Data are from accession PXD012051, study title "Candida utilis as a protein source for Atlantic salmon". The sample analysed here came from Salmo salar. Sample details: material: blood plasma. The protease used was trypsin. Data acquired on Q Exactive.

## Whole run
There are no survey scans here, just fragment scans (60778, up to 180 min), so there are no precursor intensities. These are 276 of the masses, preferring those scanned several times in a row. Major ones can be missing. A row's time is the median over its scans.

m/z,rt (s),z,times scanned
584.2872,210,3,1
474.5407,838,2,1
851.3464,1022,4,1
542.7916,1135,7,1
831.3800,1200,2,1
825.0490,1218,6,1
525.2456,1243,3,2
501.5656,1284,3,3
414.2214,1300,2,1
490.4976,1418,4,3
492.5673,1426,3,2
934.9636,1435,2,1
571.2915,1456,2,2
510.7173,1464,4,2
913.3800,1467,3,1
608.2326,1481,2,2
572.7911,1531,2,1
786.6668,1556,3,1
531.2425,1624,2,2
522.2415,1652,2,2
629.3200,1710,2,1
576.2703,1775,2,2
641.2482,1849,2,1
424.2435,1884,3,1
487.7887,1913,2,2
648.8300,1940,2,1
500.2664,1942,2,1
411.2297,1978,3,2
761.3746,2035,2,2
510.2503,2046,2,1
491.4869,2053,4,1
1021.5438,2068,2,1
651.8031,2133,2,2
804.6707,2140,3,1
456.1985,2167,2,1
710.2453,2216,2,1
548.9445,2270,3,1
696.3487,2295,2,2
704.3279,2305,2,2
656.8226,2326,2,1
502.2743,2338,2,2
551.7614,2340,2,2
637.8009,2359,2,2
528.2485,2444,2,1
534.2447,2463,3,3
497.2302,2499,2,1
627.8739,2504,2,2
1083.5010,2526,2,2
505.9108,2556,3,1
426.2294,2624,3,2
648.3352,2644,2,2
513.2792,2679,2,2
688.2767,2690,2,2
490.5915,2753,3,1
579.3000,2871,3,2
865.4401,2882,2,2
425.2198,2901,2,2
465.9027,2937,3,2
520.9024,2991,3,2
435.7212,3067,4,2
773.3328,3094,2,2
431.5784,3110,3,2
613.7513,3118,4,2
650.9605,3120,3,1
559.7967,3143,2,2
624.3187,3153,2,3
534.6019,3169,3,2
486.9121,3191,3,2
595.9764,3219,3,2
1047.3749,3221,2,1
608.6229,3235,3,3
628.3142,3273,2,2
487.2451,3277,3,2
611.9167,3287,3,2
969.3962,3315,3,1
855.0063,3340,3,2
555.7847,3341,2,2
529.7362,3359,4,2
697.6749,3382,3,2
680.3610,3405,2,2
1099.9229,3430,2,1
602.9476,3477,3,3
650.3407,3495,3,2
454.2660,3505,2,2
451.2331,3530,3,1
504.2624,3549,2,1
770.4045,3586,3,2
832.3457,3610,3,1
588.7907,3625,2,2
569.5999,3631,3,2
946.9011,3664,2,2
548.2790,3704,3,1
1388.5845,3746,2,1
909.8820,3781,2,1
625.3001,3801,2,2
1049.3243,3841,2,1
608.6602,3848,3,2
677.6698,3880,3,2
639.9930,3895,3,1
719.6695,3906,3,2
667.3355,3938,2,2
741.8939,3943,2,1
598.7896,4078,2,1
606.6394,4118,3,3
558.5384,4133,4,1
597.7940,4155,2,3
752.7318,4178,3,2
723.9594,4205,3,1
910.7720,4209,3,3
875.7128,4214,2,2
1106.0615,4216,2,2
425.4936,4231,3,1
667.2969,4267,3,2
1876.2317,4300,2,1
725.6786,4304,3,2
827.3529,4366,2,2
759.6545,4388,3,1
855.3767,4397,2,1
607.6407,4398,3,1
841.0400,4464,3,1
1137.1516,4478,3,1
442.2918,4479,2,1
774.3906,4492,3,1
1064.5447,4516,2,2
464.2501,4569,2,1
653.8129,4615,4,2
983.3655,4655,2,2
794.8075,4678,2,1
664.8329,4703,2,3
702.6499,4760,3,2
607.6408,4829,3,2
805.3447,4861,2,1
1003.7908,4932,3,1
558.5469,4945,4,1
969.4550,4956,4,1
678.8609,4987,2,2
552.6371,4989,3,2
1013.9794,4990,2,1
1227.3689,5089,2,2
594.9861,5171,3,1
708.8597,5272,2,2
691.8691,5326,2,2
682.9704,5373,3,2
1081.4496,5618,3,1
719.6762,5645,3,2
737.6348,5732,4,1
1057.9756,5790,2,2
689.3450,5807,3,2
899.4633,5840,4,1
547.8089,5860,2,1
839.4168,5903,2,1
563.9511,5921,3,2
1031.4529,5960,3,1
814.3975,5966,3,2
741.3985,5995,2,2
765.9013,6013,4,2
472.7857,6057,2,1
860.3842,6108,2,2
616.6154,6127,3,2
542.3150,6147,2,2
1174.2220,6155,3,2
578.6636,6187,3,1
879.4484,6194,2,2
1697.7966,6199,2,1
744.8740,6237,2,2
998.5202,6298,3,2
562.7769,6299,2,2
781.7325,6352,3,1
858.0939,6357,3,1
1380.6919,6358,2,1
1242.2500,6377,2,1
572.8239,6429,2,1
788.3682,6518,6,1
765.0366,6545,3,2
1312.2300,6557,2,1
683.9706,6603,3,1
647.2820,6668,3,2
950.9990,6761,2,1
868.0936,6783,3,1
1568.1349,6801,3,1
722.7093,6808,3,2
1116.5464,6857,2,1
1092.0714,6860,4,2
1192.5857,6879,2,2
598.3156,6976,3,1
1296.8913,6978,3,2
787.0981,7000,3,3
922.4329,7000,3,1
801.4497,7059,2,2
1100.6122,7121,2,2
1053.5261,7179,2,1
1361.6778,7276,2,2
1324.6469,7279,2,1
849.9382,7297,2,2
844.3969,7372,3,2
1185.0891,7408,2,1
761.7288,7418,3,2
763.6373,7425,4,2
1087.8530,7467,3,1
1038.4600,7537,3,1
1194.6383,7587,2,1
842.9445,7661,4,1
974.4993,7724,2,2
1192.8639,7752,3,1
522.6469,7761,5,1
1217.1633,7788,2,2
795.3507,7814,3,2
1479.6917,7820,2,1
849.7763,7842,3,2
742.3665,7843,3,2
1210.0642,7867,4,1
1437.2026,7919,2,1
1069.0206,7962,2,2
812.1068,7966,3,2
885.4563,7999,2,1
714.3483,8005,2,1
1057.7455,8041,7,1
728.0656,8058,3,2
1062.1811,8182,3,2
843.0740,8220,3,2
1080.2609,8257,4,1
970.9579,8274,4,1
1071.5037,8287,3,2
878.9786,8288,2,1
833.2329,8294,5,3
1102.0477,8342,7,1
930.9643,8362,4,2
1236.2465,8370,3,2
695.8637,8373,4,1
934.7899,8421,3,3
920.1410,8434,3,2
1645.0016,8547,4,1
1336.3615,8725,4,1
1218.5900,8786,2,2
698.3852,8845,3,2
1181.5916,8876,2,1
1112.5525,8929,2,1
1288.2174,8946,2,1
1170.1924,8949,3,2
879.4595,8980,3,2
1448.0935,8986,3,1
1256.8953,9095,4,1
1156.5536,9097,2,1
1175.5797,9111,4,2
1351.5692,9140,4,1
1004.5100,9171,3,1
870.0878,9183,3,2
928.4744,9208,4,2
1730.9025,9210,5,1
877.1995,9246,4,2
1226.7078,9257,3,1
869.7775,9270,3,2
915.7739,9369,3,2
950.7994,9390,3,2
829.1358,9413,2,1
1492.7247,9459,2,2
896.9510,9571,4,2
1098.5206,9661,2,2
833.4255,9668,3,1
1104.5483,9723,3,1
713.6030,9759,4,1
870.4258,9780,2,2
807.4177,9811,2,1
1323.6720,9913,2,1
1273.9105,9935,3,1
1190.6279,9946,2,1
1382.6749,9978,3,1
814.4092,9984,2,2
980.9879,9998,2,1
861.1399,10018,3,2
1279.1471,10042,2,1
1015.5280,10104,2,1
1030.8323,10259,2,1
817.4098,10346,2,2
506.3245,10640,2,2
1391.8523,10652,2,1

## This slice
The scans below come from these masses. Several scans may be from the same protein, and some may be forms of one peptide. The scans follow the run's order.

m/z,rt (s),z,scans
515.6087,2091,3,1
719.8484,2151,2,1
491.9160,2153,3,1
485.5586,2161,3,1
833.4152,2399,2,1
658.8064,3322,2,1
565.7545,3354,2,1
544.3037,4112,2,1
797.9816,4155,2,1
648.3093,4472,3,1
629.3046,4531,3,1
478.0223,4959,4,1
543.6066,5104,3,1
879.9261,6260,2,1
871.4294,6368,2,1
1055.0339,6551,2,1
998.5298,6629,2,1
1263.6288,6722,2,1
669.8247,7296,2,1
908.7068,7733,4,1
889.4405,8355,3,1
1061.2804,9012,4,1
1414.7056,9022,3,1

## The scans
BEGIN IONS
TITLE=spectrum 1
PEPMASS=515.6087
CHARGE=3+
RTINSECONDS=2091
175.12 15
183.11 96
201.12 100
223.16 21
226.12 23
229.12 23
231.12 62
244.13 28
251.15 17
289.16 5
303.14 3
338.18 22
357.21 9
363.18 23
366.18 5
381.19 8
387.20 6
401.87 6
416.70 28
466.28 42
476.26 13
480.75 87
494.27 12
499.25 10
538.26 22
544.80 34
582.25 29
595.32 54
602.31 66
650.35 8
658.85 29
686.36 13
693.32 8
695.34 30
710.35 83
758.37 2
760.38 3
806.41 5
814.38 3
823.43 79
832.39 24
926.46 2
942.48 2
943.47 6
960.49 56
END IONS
Peak assignments: 201.12 -> a2, 480.75 -> y7(2+), 710.35 -> y5, 823.43 -> y6, 602.31 -> y9(2+), 960.49 -> y7, 595.32 -> y4, 466.28 -> y3, 544.80 -> y8(2+), 658.85 -> y10(2+), 244.13 -> int DK, 229.12 -> b2, 223.16 -> int HI-CO, 251.15 -> int HI, 494.27 -> int LDKH, 357.21 -> int LDK, 693.32 -> y5-NH3, 381.19 -> int DKH, 943.47 -> y7-NH3, 401.87 -> y9(3+), 806.41 -> y6-NH3, 289.16 -> y4-H2O(2+), 366.18 -> int HID, 942.48 -> y7-H2O
Matches:
  EVLDKHIDEYRK (0.99)

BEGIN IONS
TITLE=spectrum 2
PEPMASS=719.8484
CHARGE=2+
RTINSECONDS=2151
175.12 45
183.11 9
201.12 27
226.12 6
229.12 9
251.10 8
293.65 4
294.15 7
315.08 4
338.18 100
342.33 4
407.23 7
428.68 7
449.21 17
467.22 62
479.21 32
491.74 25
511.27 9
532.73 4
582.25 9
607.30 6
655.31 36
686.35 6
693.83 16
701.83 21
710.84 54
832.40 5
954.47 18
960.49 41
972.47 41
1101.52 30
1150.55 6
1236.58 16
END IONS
Peak assignments: 338.18 -> y2, 467.22 -> y3, 710.84 -> prec-H2O(2+), 175.12 -> y1, 960.49 -> y7, 972.47 -> b8, 479.21 -> b4, 1101.52 -> b9, 201.12 -> a2, 954.47 -> b8-H2O, 449.21 -> y3-H2O, 229.12 -> b2, 582.25 -> y4, 251.10 -> int LD(+21.98), 832.40 -> y6
Matches:
  EVLDKHIDEYR with a sodium ion in place of a proton (+21.982 Da); the site is not settled (0.90)

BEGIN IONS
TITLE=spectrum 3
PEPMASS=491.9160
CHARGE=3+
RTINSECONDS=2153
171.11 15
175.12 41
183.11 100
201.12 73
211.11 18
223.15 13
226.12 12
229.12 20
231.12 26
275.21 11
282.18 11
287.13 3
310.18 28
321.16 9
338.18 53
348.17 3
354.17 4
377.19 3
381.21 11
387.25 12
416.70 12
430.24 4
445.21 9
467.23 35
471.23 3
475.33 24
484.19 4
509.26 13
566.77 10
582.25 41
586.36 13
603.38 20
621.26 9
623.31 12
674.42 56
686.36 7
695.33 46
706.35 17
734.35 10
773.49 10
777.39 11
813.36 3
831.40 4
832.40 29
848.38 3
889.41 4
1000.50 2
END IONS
Against scan 2, the neutral mass is about 35.04 Da heavier. The peaks in common include scan 2's b2, y1, y2, y3, y4 and y6.
Peak assignments: 201.12 -> a2, 338.18 -> y2, 695.33 -> y5, 582.25 -> y4, 175.12 -> y1, 467.23 -> y3, 832.40 -> y6, 229.12 -> b2, 211.11 -> b2-H2O, 509.26 -> y7(2+), 416.70 -> y6(2+), 623.31 -> y9(2+), 566.77 -> y8(2+), 321.16 -> y2-NH3, 348.17 -> y5(2+)
Matches:
  EVLDK(+57.02)HIDEYR (0.70)

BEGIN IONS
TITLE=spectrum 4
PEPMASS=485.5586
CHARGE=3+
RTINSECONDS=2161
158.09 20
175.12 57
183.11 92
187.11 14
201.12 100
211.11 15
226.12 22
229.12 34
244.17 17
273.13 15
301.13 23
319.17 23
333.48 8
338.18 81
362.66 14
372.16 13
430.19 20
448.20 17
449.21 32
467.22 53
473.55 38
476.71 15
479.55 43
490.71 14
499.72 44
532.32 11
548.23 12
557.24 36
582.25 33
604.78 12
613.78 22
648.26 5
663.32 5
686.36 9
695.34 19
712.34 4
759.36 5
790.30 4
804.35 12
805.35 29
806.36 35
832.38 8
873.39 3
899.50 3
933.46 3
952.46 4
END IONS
Relative to scan 2, the neutral mass is about 15.97 Da heavier. Shared peaks include scan 2's b2, y1, y2, y3 and y4.
Peak assignments: 201.12 -> a2, 338.18 -> y2, 175.12 -> y1, 467.22 -> y3, 479.55 -> prec-H2O(3+), 557.24 -> y8(2+), 229.12 -> b2, 582.25 -> y4, 449.21 -> y3-H2O, 613.78 -> y9(2+), 158.09 -> y1-NH3, 695.34 -> y5, 211.11 -> b2-H2O, 604.78 -> y9-H2O(2+), 548.23 -> y8-H2O(2+), 663.32 -> y10(2+)
Matches:
  EVLDKHIDEYR, carrying a calcium ion in place of two protons (+37.947 Da) at an undetermined site (0.90)

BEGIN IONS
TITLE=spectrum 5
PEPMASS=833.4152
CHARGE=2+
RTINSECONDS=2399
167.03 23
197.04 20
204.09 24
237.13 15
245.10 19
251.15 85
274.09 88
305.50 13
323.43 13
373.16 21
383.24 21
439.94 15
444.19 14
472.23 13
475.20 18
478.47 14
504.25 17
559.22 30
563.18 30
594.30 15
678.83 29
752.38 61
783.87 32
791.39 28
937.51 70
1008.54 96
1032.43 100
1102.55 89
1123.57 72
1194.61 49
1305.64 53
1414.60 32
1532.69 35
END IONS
Peak assignments: 1008.54 -> y9, 1123.57 -> y10, 937.51 -> y8, 1305.64 -> y12-NH3, 1194.61 -> y11, 783.87 -> y14(2+), 559.22 -> int PM(+15.99)QAD, 373.16 -> int PM(+15.99)Q, 383.24 -> y3, 444.19 -> int PM(+15.99)QA, 472.23 -> b4
Matches:
  VPM(+15.99)QADAPSQLEHVK (0.85)

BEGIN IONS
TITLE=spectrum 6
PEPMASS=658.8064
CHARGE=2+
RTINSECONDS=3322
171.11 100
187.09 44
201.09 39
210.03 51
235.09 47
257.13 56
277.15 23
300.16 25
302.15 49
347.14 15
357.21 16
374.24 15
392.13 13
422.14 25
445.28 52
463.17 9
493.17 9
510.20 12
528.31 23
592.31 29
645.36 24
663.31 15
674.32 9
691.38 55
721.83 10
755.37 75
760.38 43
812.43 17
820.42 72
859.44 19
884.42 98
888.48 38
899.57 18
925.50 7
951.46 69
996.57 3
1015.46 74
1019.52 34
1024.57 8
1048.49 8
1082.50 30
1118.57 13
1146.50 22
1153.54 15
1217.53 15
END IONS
Peak assignments: 171.11 -> b2, 884.42 -> y7, 755.37 -> y6, 1015.46 -> y8, 820.42 -> y7-CH4SO, 951.46 -> y8-CH4SO, 691.38 -> y6-CH4SO, 445.28 -> y4, 302.15 -> b3, 1082.50 -> y9-CH4SO, 592.31 -> y5, 528.31 -> y5-CH4SO, 1146.50 -> y9, 357.21 -> y3-NH3, 347.14 -> int M(+15.99)AQ, 1153.54 -> y10-CH4SO, 374.24 -> y3, 1217.53 -> y10, 392.13 -> int MME, 510.20 -> int YM(+15.99)AQ, 463.17 -> int AMME
Matches:
  VAMMEYM(+15.99)AQVK (0.99)

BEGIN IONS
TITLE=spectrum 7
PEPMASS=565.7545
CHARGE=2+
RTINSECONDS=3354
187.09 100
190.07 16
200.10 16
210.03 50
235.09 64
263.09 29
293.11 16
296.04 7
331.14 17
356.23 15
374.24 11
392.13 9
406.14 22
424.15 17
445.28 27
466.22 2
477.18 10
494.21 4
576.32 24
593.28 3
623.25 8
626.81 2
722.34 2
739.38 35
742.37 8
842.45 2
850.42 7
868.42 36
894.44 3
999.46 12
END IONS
Peak assignments: 235.09 -> a2, 868.42 -> y7, 739.38 -> y6, 263.09 -> b2, 445.28 -> y4, 576.32 -> y5, 406.14 -> int MEY-H2O, 331.14 -> int MAQ, 424.15 -> int MEY, 293.11 -> int EY, 200.10 -> int AQ, 356.23 -> y3-H2O, 999.46 -> y8, 374.24 -> y3, 392.13 -> b3, 850.42 -> y7-H2O, 494.21 -> int YMAQ
Matches:
  MMEYMAQVK (0.99)

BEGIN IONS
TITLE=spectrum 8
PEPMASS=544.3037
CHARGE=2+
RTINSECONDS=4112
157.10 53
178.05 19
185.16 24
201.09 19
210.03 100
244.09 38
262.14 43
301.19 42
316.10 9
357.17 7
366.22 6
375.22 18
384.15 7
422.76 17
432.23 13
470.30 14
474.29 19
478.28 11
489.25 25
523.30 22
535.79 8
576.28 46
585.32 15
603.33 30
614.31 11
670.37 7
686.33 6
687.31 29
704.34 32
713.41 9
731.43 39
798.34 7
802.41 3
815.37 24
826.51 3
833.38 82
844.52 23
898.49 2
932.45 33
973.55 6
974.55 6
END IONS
Peak assignments: 262.14 -> y2, 731.43 -> y6, 244.09 -> b2, 603.33 -> y5, 844.52 -> y7, 474.29 -> y4, 375.22 -> y3, 422.76 -> y7(2+), 470.30 -> int LKEV, 478.28 -> y8-H2O(2+), 614.31 -> b5, 535.79 -> prec-NH3(2+), 357.17 -> b3, 974.55 -> y8 isotope, 366.22 -> y6(2+), 973.55 -> y8, 826.51 -> y7-H2O
Matches:
  (+43.01)-AELKEVLDK (0.85)

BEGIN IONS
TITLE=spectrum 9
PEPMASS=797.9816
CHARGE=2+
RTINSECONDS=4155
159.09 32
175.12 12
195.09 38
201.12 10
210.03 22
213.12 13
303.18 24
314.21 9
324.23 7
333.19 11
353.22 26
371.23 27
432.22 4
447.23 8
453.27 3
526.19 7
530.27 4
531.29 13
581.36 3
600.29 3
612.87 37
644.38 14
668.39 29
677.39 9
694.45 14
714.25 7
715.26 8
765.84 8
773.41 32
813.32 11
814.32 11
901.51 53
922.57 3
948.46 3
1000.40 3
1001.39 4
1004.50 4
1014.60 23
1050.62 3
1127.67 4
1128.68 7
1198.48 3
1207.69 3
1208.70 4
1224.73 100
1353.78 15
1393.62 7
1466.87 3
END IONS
Peak assignments: 1224.73 -> y10, 901.51 -> y7, 612.87 -> y10(2+), 773.41 -> y6, 668.39 -> y11-H2O(2+), 371.23 -> b3, 353.22 -> b3-H2O, 303.18 -> y2, 1014.60 -> y8, 1353.78 -> y11, 644.38 -> y5, 694.45 -> b6, 531.29 -> y4, 175.12 -> y1, 677.39 -> y11(2+), 324.23 -> int PLI, 432.22 -> y3, 1127.67 -> y9, 1208.70 -> y10-NH3 isotope, 1466.87 -> y12, 453.27 -> int LEPL, 1207.69 -> y10-NH3, 581.36 -> b5
Matches:
  KLEPLIKEIVEQR (0.99)
Probable co-eluting peptide: HGTDDGMVWM(+15.99)NWK [z=2] - 195.09 -> b2, 333.19 -> y2, 447.23 -> y3, 526.19 -> b5, 714.25 -> b7, 813.32 -> b8

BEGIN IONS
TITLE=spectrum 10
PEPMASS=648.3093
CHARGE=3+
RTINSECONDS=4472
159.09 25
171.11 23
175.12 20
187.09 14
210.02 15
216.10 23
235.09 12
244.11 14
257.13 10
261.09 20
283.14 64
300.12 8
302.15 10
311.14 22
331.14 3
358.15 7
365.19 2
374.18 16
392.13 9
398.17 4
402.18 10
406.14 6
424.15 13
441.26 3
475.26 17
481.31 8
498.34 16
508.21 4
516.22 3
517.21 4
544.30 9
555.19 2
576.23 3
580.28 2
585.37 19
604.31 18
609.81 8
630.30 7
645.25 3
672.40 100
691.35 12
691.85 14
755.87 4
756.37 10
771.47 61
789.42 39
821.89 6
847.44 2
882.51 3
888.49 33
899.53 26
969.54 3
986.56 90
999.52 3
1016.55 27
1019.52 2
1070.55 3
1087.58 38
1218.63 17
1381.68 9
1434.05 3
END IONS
Relative to scan 6, the neutral mass is about 626.31 Da heavier. Shared peaks include scan 6's b2 and b3. Moved by the same mass: that scan's y5 to 1218.63 (y10 here), y6 to 1381.68 (y11 here).
Peak assignments: 789.42 -> y6, 1087.58 -> y9, 888.49 -> y7, 1016.55 -> y8, 171.11 -> b2, 175.12 -> y1, 604.31 -> y5, 475.26 -> y4, 1218.63 -> y10, 691.85 -> y11(2+) isotope, 424.15 -> int MEY, 691.35 -> y11(2+), 302.15 -> b3, 544.30 -> y9(2+), 1381.68 -> y11, 392.13 -> int MME, 609.81 -> y10(2+), 406.14 -> int MEY-H2O, 755.87 -> y12(2+), 331.14 -> int MAQ, 999.52 -> y8-NH3, 1070.55 -> y9-NH3, 555.19 -> int MMEY
Matches:
  VAMMEYMAQVK(+57.02)ETAQR (0.90)

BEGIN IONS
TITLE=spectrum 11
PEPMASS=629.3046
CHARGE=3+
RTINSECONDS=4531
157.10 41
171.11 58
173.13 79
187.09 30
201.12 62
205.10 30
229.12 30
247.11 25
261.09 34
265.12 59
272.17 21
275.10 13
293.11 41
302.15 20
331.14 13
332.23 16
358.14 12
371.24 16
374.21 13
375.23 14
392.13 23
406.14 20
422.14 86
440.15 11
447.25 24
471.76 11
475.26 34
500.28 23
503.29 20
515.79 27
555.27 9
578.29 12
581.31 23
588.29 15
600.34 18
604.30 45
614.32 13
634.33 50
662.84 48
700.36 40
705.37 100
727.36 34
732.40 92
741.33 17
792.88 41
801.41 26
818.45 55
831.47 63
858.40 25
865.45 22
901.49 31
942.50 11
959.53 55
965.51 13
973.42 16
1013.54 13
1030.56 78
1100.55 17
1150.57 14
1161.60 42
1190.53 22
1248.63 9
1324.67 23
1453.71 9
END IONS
Against scan 10, this peptide measures about 57.01 Da lighter. Shared peaks include scan 10's b2, b3, y4 and y5. Moved by the same mass, divided by the ion's charge: that scan's y6 to 732.40, y7 to 831.47, y8 to 959.53, y9 to 1030.56, y9(2+) to 515.79.
Peak assignments: 732.40 -> y6, 1030.56 -> y9, 831.47 -> y7, 171.11 -> b2, 959.53 -> y8, 662.84 -> y11(2+), 604.30 -> y5, 1161.60 -> y10, 792.88 -> y13(2+), 727.36 -> y12(2+), 475.26 -> y4, 515.79 -> y9(2+), 858.40 -> y14(2+), 392.13 -> int MME, 1324.67 -> y11, 581.31 -> y10(2+), 302.15 -> b3, 331.14 -> int MAQ, 374.21 -> y3, 1013.54 -> y9-NH3, 471.76 -> y8-NH3(2+), 942.50 -> y8-NH3, 1453.71 -> y12
Matches:
  VAMMEYMAQVKETAQR (0.99)

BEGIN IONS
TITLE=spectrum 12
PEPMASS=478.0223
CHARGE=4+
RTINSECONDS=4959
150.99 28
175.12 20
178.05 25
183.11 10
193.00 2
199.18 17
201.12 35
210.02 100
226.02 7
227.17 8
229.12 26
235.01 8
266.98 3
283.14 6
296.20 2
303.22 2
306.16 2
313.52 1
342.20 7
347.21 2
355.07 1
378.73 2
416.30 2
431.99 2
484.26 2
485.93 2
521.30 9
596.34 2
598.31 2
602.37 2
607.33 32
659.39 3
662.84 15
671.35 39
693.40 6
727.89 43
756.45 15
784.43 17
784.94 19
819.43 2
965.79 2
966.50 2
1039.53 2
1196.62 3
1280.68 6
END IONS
Peak assignments: 727.89 -> y12(2+), 671.35 -> y11(2+), 201.12 -> a2, 607.33 -> y10(2+), 229.12 -> b2, 175.12 -> y1, 784.94 -> y13(2+) isotope, 784.43 -> y13(2+), 199.18 -> int LL-CO, 662.84 -> y11-NH3(2+), 756.45 -> y6, 521.30 -> y8(2+), 227.17 -> int LL, 342.20 -> b3, 1196.62 -> y10-NH3, 659.39 -> y5, 303.22 -> y2, 602.37 -> y4, 598.31 -> y10-H2O(2+), 416.30 -> y3, 378.73 -> y6(2+)
Matches:
  LDLLLQGDREPGWLKR (0.99)

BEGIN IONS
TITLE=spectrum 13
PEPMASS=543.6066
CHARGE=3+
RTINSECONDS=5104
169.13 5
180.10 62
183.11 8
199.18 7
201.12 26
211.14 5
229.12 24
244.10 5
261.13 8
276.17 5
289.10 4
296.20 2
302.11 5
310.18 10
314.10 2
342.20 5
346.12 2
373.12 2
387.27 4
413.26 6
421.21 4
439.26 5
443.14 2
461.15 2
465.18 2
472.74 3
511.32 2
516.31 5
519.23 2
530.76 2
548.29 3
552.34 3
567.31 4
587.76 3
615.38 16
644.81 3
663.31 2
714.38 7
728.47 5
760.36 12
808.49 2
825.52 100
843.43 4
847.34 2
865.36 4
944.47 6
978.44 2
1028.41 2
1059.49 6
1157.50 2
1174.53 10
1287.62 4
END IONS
Peak assignments: 201.12 -> a2, 229.12 -> b2, 1174.53 -> y9, 310.18 -> y2, 714.38 -> y5, 944.47 -> y7, 1059.49 -> y8, 342.20 -> b3, 567.31 -> y4, 843.43 -> y6, 421.21 -> y3-H2O, 1287.62 -> y10, 587.76 -> y9(2+), 472.74 -> y7(2+), 461.15 -> int DDTE, 346.12 -> int DTE, 1157.50 -> y9-NH3
Matches:
  IDLLDDTEFKEYK (0.99)

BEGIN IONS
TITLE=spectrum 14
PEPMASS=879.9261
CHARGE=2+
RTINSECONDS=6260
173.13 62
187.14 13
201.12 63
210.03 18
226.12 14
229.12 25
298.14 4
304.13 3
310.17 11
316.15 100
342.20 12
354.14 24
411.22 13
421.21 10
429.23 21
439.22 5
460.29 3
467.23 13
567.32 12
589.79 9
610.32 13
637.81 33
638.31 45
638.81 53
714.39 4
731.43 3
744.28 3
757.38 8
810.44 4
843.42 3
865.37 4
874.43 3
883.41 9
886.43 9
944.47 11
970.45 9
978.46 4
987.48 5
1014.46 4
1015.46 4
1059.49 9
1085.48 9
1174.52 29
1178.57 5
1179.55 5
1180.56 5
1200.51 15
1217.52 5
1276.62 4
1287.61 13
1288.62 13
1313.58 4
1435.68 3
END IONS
Peak assignments: 316.15 -> b3, 201.12 -> b2, 173.13 -> a2, 229.12 -> int ID, 429.23 -> b4, 1200.51 -> y9-NH3, 411.22 -> b4-H2O, 610.32 -> y4, 342.20 -> int IDL, 310.17 -> y2, 421.21 -> y3-H2O, 886.43 -> y6, 1085.48 -> y8-NH3, 970.45 -> y7-NH3, 757.38 -> y5, 987.48 -> y7, 1217.52 -> y9, 439.22 -> y3, 1313.58 -> y10-NH3, 298.14 -> b3-H2O
Matches:
  SIDLLDDTEFK(+43.01)EYK (0.85)

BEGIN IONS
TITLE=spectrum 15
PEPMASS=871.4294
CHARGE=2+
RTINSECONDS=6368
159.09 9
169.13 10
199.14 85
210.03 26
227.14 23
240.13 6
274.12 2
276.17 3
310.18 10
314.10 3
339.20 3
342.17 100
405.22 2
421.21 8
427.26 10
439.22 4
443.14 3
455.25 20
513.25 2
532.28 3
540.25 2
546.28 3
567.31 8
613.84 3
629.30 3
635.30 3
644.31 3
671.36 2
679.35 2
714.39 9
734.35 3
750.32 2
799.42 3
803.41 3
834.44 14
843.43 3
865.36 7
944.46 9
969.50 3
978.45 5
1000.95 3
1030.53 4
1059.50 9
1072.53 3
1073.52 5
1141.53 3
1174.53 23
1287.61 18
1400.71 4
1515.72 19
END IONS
Relative to scan 13, the neutral mass is about 113.05 Da heavier. The peaks in common include scan 13's y2, y4, y5, y6, y7, y8, y9 and y10. Moved by the same mass: that scan's b2 to 342.17 (b3 here), b3 to 455.25 (b4 here).
Peak assignments: 342.17 -> b3, 199.14 -> a2, 1174.53 -> y9, 227.14 -> b2, 455.25 -> b4, 1515.72 -> y12, 1287.61 -> y10, 310.18 -> y2, 427.26 -> a4, 944.46 -> y7, 1059.50 -> y8, 714.39 -> y5, 567.31 -> y4, 421.21 -> y3-H2O, 439.22 -> y3, 1400.71 -> y11, 644.31 -> y10(2+), 276.17 -> int FK, 843.43 -> y6, 635.30 -> y10-H2O(2+), 405.22 -> int EFK
Matches:
  (+26.02)-SIDLLDDTEFKEYK (0.80)

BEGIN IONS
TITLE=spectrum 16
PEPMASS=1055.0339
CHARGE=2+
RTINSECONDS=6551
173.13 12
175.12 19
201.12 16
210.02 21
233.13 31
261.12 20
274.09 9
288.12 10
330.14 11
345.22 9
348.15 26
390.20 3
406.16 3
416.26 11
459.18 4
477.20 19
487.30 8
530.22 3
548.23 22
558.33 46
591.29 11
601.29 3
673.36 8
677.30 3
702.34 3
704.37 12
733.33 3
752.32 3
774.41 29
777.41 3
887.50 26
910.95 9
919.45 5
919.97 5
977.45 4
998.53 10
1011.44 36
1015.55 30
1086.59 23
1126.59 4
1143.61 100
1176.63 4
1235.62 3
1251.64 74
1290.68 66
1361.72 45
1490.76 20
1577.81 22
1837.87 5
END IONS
Peak assignments: 1143.61 -> y12, 1290.68 -> y13, 558.33 -> y6, 1361.72 -> y14, 233.13 -> int PY-CO, 1015.55 -> y10, 774.41 -> y8, 348.15 -> int PYS, 887.50 -> y9, 1086.59 -> y11, 548.23 -> int PYSEA, 1490.76 -> y15, 261.12 -> int PY, 175.12 -> y1, 477.20 -> int PYSE, 201.12 -> b2, 173.13 -> a2, 330.14 -> int PYS-H2O, 416.26 -> y4, 998.53 -> y10-NH3, 288.12 -> int SEA, 345.22 -> y3, 910.95 -> y18-NH3(2+), 673.36 -> y7, 487.30 -> y5, 919.45 -> y18(2+), 1126.59 -> y12-NH3, 601.29 -> b6-H2O
Matches:
  SLAPYSEAFGAQLTDAAAAVR (0.99)

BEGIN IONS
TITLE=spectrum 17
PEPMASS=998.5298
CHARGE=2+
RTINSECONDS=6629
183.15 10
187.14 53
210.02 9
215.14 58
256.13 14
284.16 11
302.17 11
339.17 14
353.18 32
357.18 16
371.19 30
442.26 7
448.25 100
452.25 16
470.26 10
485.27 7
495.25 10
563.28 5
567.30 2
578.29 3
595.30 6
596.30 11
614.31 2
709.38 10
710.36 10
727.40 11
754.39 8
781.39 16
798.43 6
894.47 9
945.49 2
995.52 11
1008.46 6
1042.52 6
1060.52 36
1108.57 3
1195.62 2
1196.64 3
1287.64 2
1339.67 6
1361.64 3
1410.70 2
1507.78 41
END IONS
Peak assignments: no ion series assigned
Matches: unidentified

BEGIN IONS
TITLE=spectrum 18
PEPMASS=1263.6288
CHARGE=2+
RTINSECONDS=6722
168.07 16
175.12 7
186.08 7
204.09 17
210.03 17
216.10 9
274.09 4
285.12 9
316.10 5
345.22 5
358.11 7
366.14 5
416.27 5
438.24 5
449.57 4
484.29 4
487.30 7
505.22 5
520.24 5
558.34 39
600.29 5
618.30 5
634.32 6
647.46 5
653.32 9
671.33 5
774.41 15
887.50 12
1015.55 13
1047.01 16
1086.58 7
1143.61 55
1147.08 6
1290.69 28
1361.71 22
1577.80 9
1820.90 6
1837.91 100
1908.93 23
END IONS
Against scan 16, this peptide measures about 417.19 Da heavier. Recurring here: scan 16's y6, y8, y9, y10, y11, y12, y13 and y14. Moved by the same mass: scan 16's b2 to 618.30 (b6 here).
Peak assignments: 1837.91 -> y18, 1143.61 -> y12, 558.34 -> y6, 1290.69 -> y13, 1908.93 -> y19, 1361.71 -> y14, 774.41 -> y8, 1015.55 -> y10, 887.50 -> y9, 1577.80 -> y16, 216.10 -> int SQ, 487.30 -> y5, 1086.58 -> y11, 175.12 -> y1, 1820.90 -> y18-NH3, 671.33 -> b7-H2O, 618.30 -> b6, 345.22 -> y3, 416.27 -> y4, 505.22 -> b5, 600.29 -> b6-H2O
Matches:
  TTSQSLAPYSEAFGAQLTDAAAAVR (0.99)

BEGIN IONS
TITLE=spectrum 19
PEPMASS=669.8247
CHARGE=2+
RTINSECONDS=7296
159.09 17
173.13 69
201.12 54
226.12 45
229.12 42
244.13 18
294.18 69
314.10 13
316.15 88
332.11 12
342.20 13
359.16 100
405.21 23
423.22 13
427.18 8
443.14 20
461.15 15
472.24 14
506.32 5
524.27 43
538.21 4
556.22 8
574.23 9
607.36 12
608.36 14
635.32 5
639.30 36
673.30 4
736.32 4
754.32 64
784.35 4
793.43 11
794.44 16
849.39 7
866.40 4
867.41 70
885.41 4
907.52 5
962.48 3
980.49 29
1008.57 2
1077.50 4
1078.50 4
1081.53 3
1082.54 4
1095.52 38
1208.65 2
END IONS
Peak assignments: 359.16 -> b3, 867.41 -> y7, 294.18 -> y2, 754.32 -> y6, 201.12 -> int ID-CO, 226.12 -> b2-H2O, 524.27 -> y4, 229.12 -> int ID, 1095.52 -> y9, 639.30 -> y5, 980.49 -> y8, 405.21 -> y3-H2O, 244.13 -> b2, 461.15 -> int DDTE, 472.24 -> b4, 342.20 -> int IDL, 314.10 -> int DDT-H2O, 423.22 -> y3, 332.11 -> int DDT, 849.39 -> y7-H2O, 736.32 -> y6-H2O, 1078.50 -> y9-H2O isotope, 1077.50 -> y9-H2O, 962.48 -> y8-H2O
Matches:
  (+43.01)-SIDLLDDTEFK (0.90)

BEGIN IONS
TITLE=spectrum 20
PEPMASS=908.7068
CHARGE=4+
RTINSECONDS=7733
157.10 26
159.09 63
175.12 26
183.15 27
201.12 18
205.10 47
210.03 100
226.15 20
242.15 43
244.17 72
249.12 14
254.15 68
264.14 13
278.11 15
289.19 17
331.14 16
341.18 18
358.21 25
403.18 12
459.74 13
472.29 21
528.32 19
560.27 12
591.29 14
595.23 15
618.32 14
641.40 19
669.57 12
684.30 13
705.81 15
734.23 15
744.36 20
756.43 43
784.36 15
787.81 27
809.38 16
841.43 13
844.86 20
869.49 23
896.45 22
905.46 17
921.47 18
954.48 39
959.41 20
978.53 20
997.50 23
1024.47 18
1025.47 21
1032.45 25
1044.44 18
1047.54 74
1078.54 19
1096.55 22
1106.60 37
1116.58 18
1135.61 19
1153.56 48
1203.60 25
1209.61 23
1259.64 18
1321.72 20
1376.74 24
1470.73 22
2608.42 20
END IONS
Peak assignments: 244.17 -> y2, 254.15 -> b3-H2O, 159.09 -> W immonium, 1153.56 -> y21(2+), 756.43 -> y7, 358.21 -> y3, 1203.60 -> b22-NH3(2+), 869.49 -> y8, 1096.55 -> y20(2+), 226.15 -> y2-H2O, 1321.72 -> y12, 528.32 -> y5, 641.40 -> y6, 1259.64 -> y23(2+), 341.18 -> y3-NH3, 331.14 -> int GSW, 278.11 -> int GYG
Matches:
  GTIQYGYGSWLVNVGHSVDFEIDSHIDLGINPK picked at isotope +1 (0.85)

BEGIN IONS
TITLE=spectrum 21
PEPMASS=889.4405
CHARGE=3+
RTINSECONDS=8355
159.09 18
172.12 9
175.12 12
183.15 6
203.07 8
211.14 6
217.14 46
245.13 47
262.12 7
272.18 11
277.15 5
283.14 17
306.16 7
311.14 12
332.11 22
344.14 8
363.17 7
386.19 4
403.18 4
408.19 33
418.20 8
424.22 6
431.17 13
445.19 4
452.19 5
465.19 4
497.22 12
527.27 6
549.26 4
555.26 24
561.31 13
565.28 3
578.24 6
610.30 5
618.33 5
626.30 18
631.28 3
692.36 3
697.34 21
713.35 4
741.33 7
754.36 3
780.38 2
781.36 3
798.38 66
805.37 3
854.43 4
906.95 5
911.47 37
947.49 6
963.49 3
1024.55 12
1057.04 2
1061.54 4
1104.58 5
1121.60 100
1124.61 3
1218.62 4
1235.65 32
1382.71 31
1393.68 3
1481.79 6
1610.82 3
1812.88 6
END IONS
Peak assignments: 1121.60 -> y10, 798.38 -> y7, 245.13 -> b2, 217.14 -> a2, 911.47 -> y8, 408.19 -> b3, 1235.65 -> y11, 1382.71 -> y12, 555.26 -> b4, 332.11 -> int SDE, 697.34 -> y6, 626.30 -> y5, 159.09 -> W immonium, 283.14 -> int YF-CO, 561.31 -> y10(2+), 431.17 -> int SDEV, 497.22 -> int YFW, 175.12 -> y1, 311.14 -> int YF, 1024.55 -> y9, 203.07 -> int SD, 418.20 -> y3, 344.14 -> int DEV, 262.12 -> int FN, 741.33 -> b5, 211.14 -> int PL, 1812.88 -> y16, 183.15 -> int PL-CO, 1481.79 -> y13, 424.22 -> int LYF, 610.30 -> int LYFW, 277.15 -> int LY, 1104.58 -> y10-NH3, 906.95 -> y16(2+), 618.33 -> y11(2+), 445.19 -> int ISDE, 713.35 -> a5, 854.43 -> b6, 1218.62 -> y11-NH3, 781.36 -> y7-NH3, 1610.82 -> y14, 963.49 -> y17(2+), 780.38 -> y7-H2O
Matches:
  MLYFWISDEVFNPLITAAHQDR (0.99)

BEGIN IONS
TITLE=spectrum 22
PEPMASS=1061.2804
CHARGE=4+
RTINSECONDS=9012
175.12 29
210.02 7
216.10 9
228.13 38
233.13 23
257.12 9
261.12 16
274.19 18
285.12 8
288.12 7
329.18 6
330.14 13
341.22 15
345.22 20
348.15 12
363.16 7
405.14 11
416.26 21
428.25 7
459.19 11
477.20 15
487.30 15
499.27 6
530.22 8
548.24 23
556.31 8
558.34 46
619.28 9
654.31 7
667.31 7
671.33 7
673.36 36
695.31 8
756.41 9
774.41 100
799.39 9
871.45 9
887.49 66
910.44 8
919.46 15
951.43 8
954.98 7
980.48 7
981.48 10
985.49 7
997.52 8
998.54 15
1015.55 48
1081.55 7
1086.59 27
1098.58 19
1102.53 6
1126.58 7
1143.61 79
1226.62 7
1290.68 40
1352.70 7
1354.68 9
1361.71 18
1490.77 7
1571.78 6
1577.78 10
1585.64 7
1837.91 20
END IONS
Compared with scan 18, this peptide measures about 1715.85 Da heavier. The peaks in common include scan 18's y9, y10, y11, y12, y13, y14, y16 and y18.
Peak assignments: 774.41 -> y8, 1143.61 -> y12, 887.49 -> y9, 1015.55 -> y10, 558.34 -> y6, 1290.68 -> y13, 228.13 -> b2, 673.36 -> y7, 175.12 -> y1, 1086.59 -> y11, 548.24 -> int PYSEA, 233.13 -> int PY-CO, 416.26 -> y4, 1837.91 -> y18, 345.22 -> y3, 1098.58 -> b10, 1361.71 -> y14, 274.19 -> y2, 261.12 -> int PY, 477.20 -> int PYSE, 341.22 -> b3, 919.46 -> y18(2+), 487.30 -> y5, 330.14 -> int PYS-H2O, 348.15 -> int PYS, 1577.78 -> y16, 871.45 -> b8, 216.10 -> int SQ, 257.12 -> int QQ, 756.41 -> y8-H2O, 1354.68 -> b12, 556.31 -> b5, 695.31 -> int PYSEAF, 1490.77 -> y15, 288.12 -> int SEA, 954.98 -> y19(2+), 1126.58 -> y12-NH3, 985.49 -> b9, 1081.55 -> b10-NH3, 428.25 -> b4, 363.16 -> int QYA, 1571.78 -> b14-NH3, 329.18 -> int QLS
Matches:
  VQLSQSLDNLQQYAQTTSQSLAPYSEAFGAQLTDAAAAVR (0.99)

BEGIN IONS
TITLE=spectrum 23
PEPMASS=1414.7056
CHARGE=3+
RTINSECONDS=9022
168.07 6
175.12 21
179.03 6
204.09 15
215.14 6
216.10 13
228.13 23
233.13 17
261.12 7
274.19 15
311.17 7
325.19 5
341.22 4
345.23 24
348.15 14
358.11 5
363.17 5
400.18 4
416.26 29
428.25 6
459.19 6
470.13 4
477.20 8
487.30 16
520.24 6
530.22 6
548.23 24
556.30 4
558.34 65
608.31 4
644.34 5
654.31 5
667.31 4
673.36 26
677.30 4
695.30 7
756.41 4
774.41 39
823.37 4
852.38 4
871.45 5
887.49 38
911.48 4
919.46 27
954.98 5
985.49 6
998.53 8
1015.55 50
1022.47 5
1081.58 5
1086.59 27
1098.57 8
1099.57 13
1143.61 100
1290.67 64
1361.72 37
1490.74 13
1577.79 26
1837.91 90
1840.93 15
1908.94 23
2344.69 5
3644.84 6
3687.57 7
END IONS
The same neutral mass as scan 22, in a different charge state and at about the same time. The peaks in common include that scan's y11, y12, y13, y14, y16, y18, y18(2+) and y19(2+).
Peak assignments: 1143.61 -> y12, 1837.91 -> y18, 558.34 -> y6, 1290.67 -> y13, 1015.55 -> y10, 774.41 -> y8, 887.49 -> y9, 1361.72 -> y14, 416.26 -> y4, 919.46 -> y18(2+), 1086.59 -> y11, 1577.79 -> y16, 673.36 -> y7, 548.23 -> int PYSEA, 345.23 -> y3, 228.13 -> b2, 1908.94 -> y19, 175.12 -> y1, 233.13 -> int PY-CO, 487.30 -> y5, 274.19 -> y2, 348.15 -> int PYS, 216.10 -> int SQ, 998.53 -> y10-NH3, 1098.57 -> b10, 477.20 -> int PYSE, 695.30 -> int PYSEAF, 261.12 -> int PY, 428.25 -> b4, 215.14 -> int LT, 985.49 -> b9, 871.45 -> b8, 954.98 -> y19(2+), 363.17 -> int QYA, 341.22 -> b3, 556.30 -> b5
Matches:
  VQLSQSLDNLQQYAQTTSQSLAPYSEAFGAQLTDAAAAVR (0.99)

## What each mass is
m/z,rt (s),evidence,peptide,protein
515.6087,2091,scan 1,EVLDKHIDEYRK,APOA1
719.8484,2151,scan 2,"EVLDKHIDEYR, carrying a sodium ion in place of a proton (+21.982 Da) at an undetermined site",APOA1
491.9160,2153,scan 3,EVLDK(+57.02)HIDEYR (uncertain),"APOA1, if the peptide is right"
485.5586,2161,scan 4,"EVLDKHIDEYR, carrying a calcium ion in place of two protons (+37.947 Da) at an undetermined site",APOA1
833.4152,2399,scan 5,VPM(+15.99)QADAPSQLEHVK,APOA1
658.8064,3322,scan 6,VAMMEYM(+15.99)AQVK,APOA1
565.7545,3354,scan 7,MMEYMAQVK,APOA1
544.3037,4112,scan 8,(+43.01)-AELKEVLDK,APOA1
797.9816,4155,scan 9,KLEPLIKEIVEQR,APOA1
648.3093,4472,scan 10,VAMMEYMAQVK(+57.02)ETAQR,APOA1
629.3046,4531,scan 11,VAMMEYMAQVKETAQR,APOA1
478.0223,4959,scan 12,LDLLLQGDREPGWLKR,Cholesteryl ester transfer protein (A0A1S3KM58)
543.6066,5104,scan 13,IDLLDDTEFKEYK,APOA1
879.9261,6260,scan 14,SIDLLDDTEFK(+43.01)EYK,APOA1
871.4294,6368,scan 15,(+26.02)-SIDLLDDTEFKEYK (uncertain),"APOA1, if the peptide is right"
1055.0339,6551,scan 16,SLAPYSEAFGAQLTDAAAAVR,APOA1
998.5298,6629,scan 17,not assigned,-
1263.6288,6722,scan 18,TTSQSLAPYSEAFGAQLTDAAAAVR,APOA1
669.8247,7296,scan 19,(+43.01)-SIDLLDDTEFK,APOA1
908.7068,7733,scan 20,GTIQYGYGSWLVNVGHSVDFEIDSHIDLGINPK picked at isotope +1,Cholesteryl ester transfer protein (A0A1S3KM58)
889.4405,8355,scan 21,MLYFWISDEVFNPLITAAHQDR,Cholesteryl ester transfer protein (A0A1S3KM58)
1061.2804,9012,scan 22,VQLSQSLDNLQQYAQTTSQSLAPYSEAFGAQLTDAAAAVR,APOA1
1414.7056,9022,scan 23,VQLSQSLDNLQQYAQTTSQSLAPYSEAFGAQLTDAAAAVR,APOA1

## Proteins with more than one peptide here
- Scans 1, 2, 4, 5, 6, 7, 8, 9, 10, 11, 13, 14, 16, 18, 19, 22 and 23: 14 peptides of Apolipoprotein A-I (APOA1, B5XBH3). These scans cover residues 19-103 and 122-150 of its 262 residues. Scans 3 and 15 may belong here too.
- Scans 12, 20 and 21: 3 peptides of Cholesteryl ester transfer protein (LOC106560849, A0A1S3KM58). These scans cover residues 120-152, 174-189 and 284-305 of its 498 residues.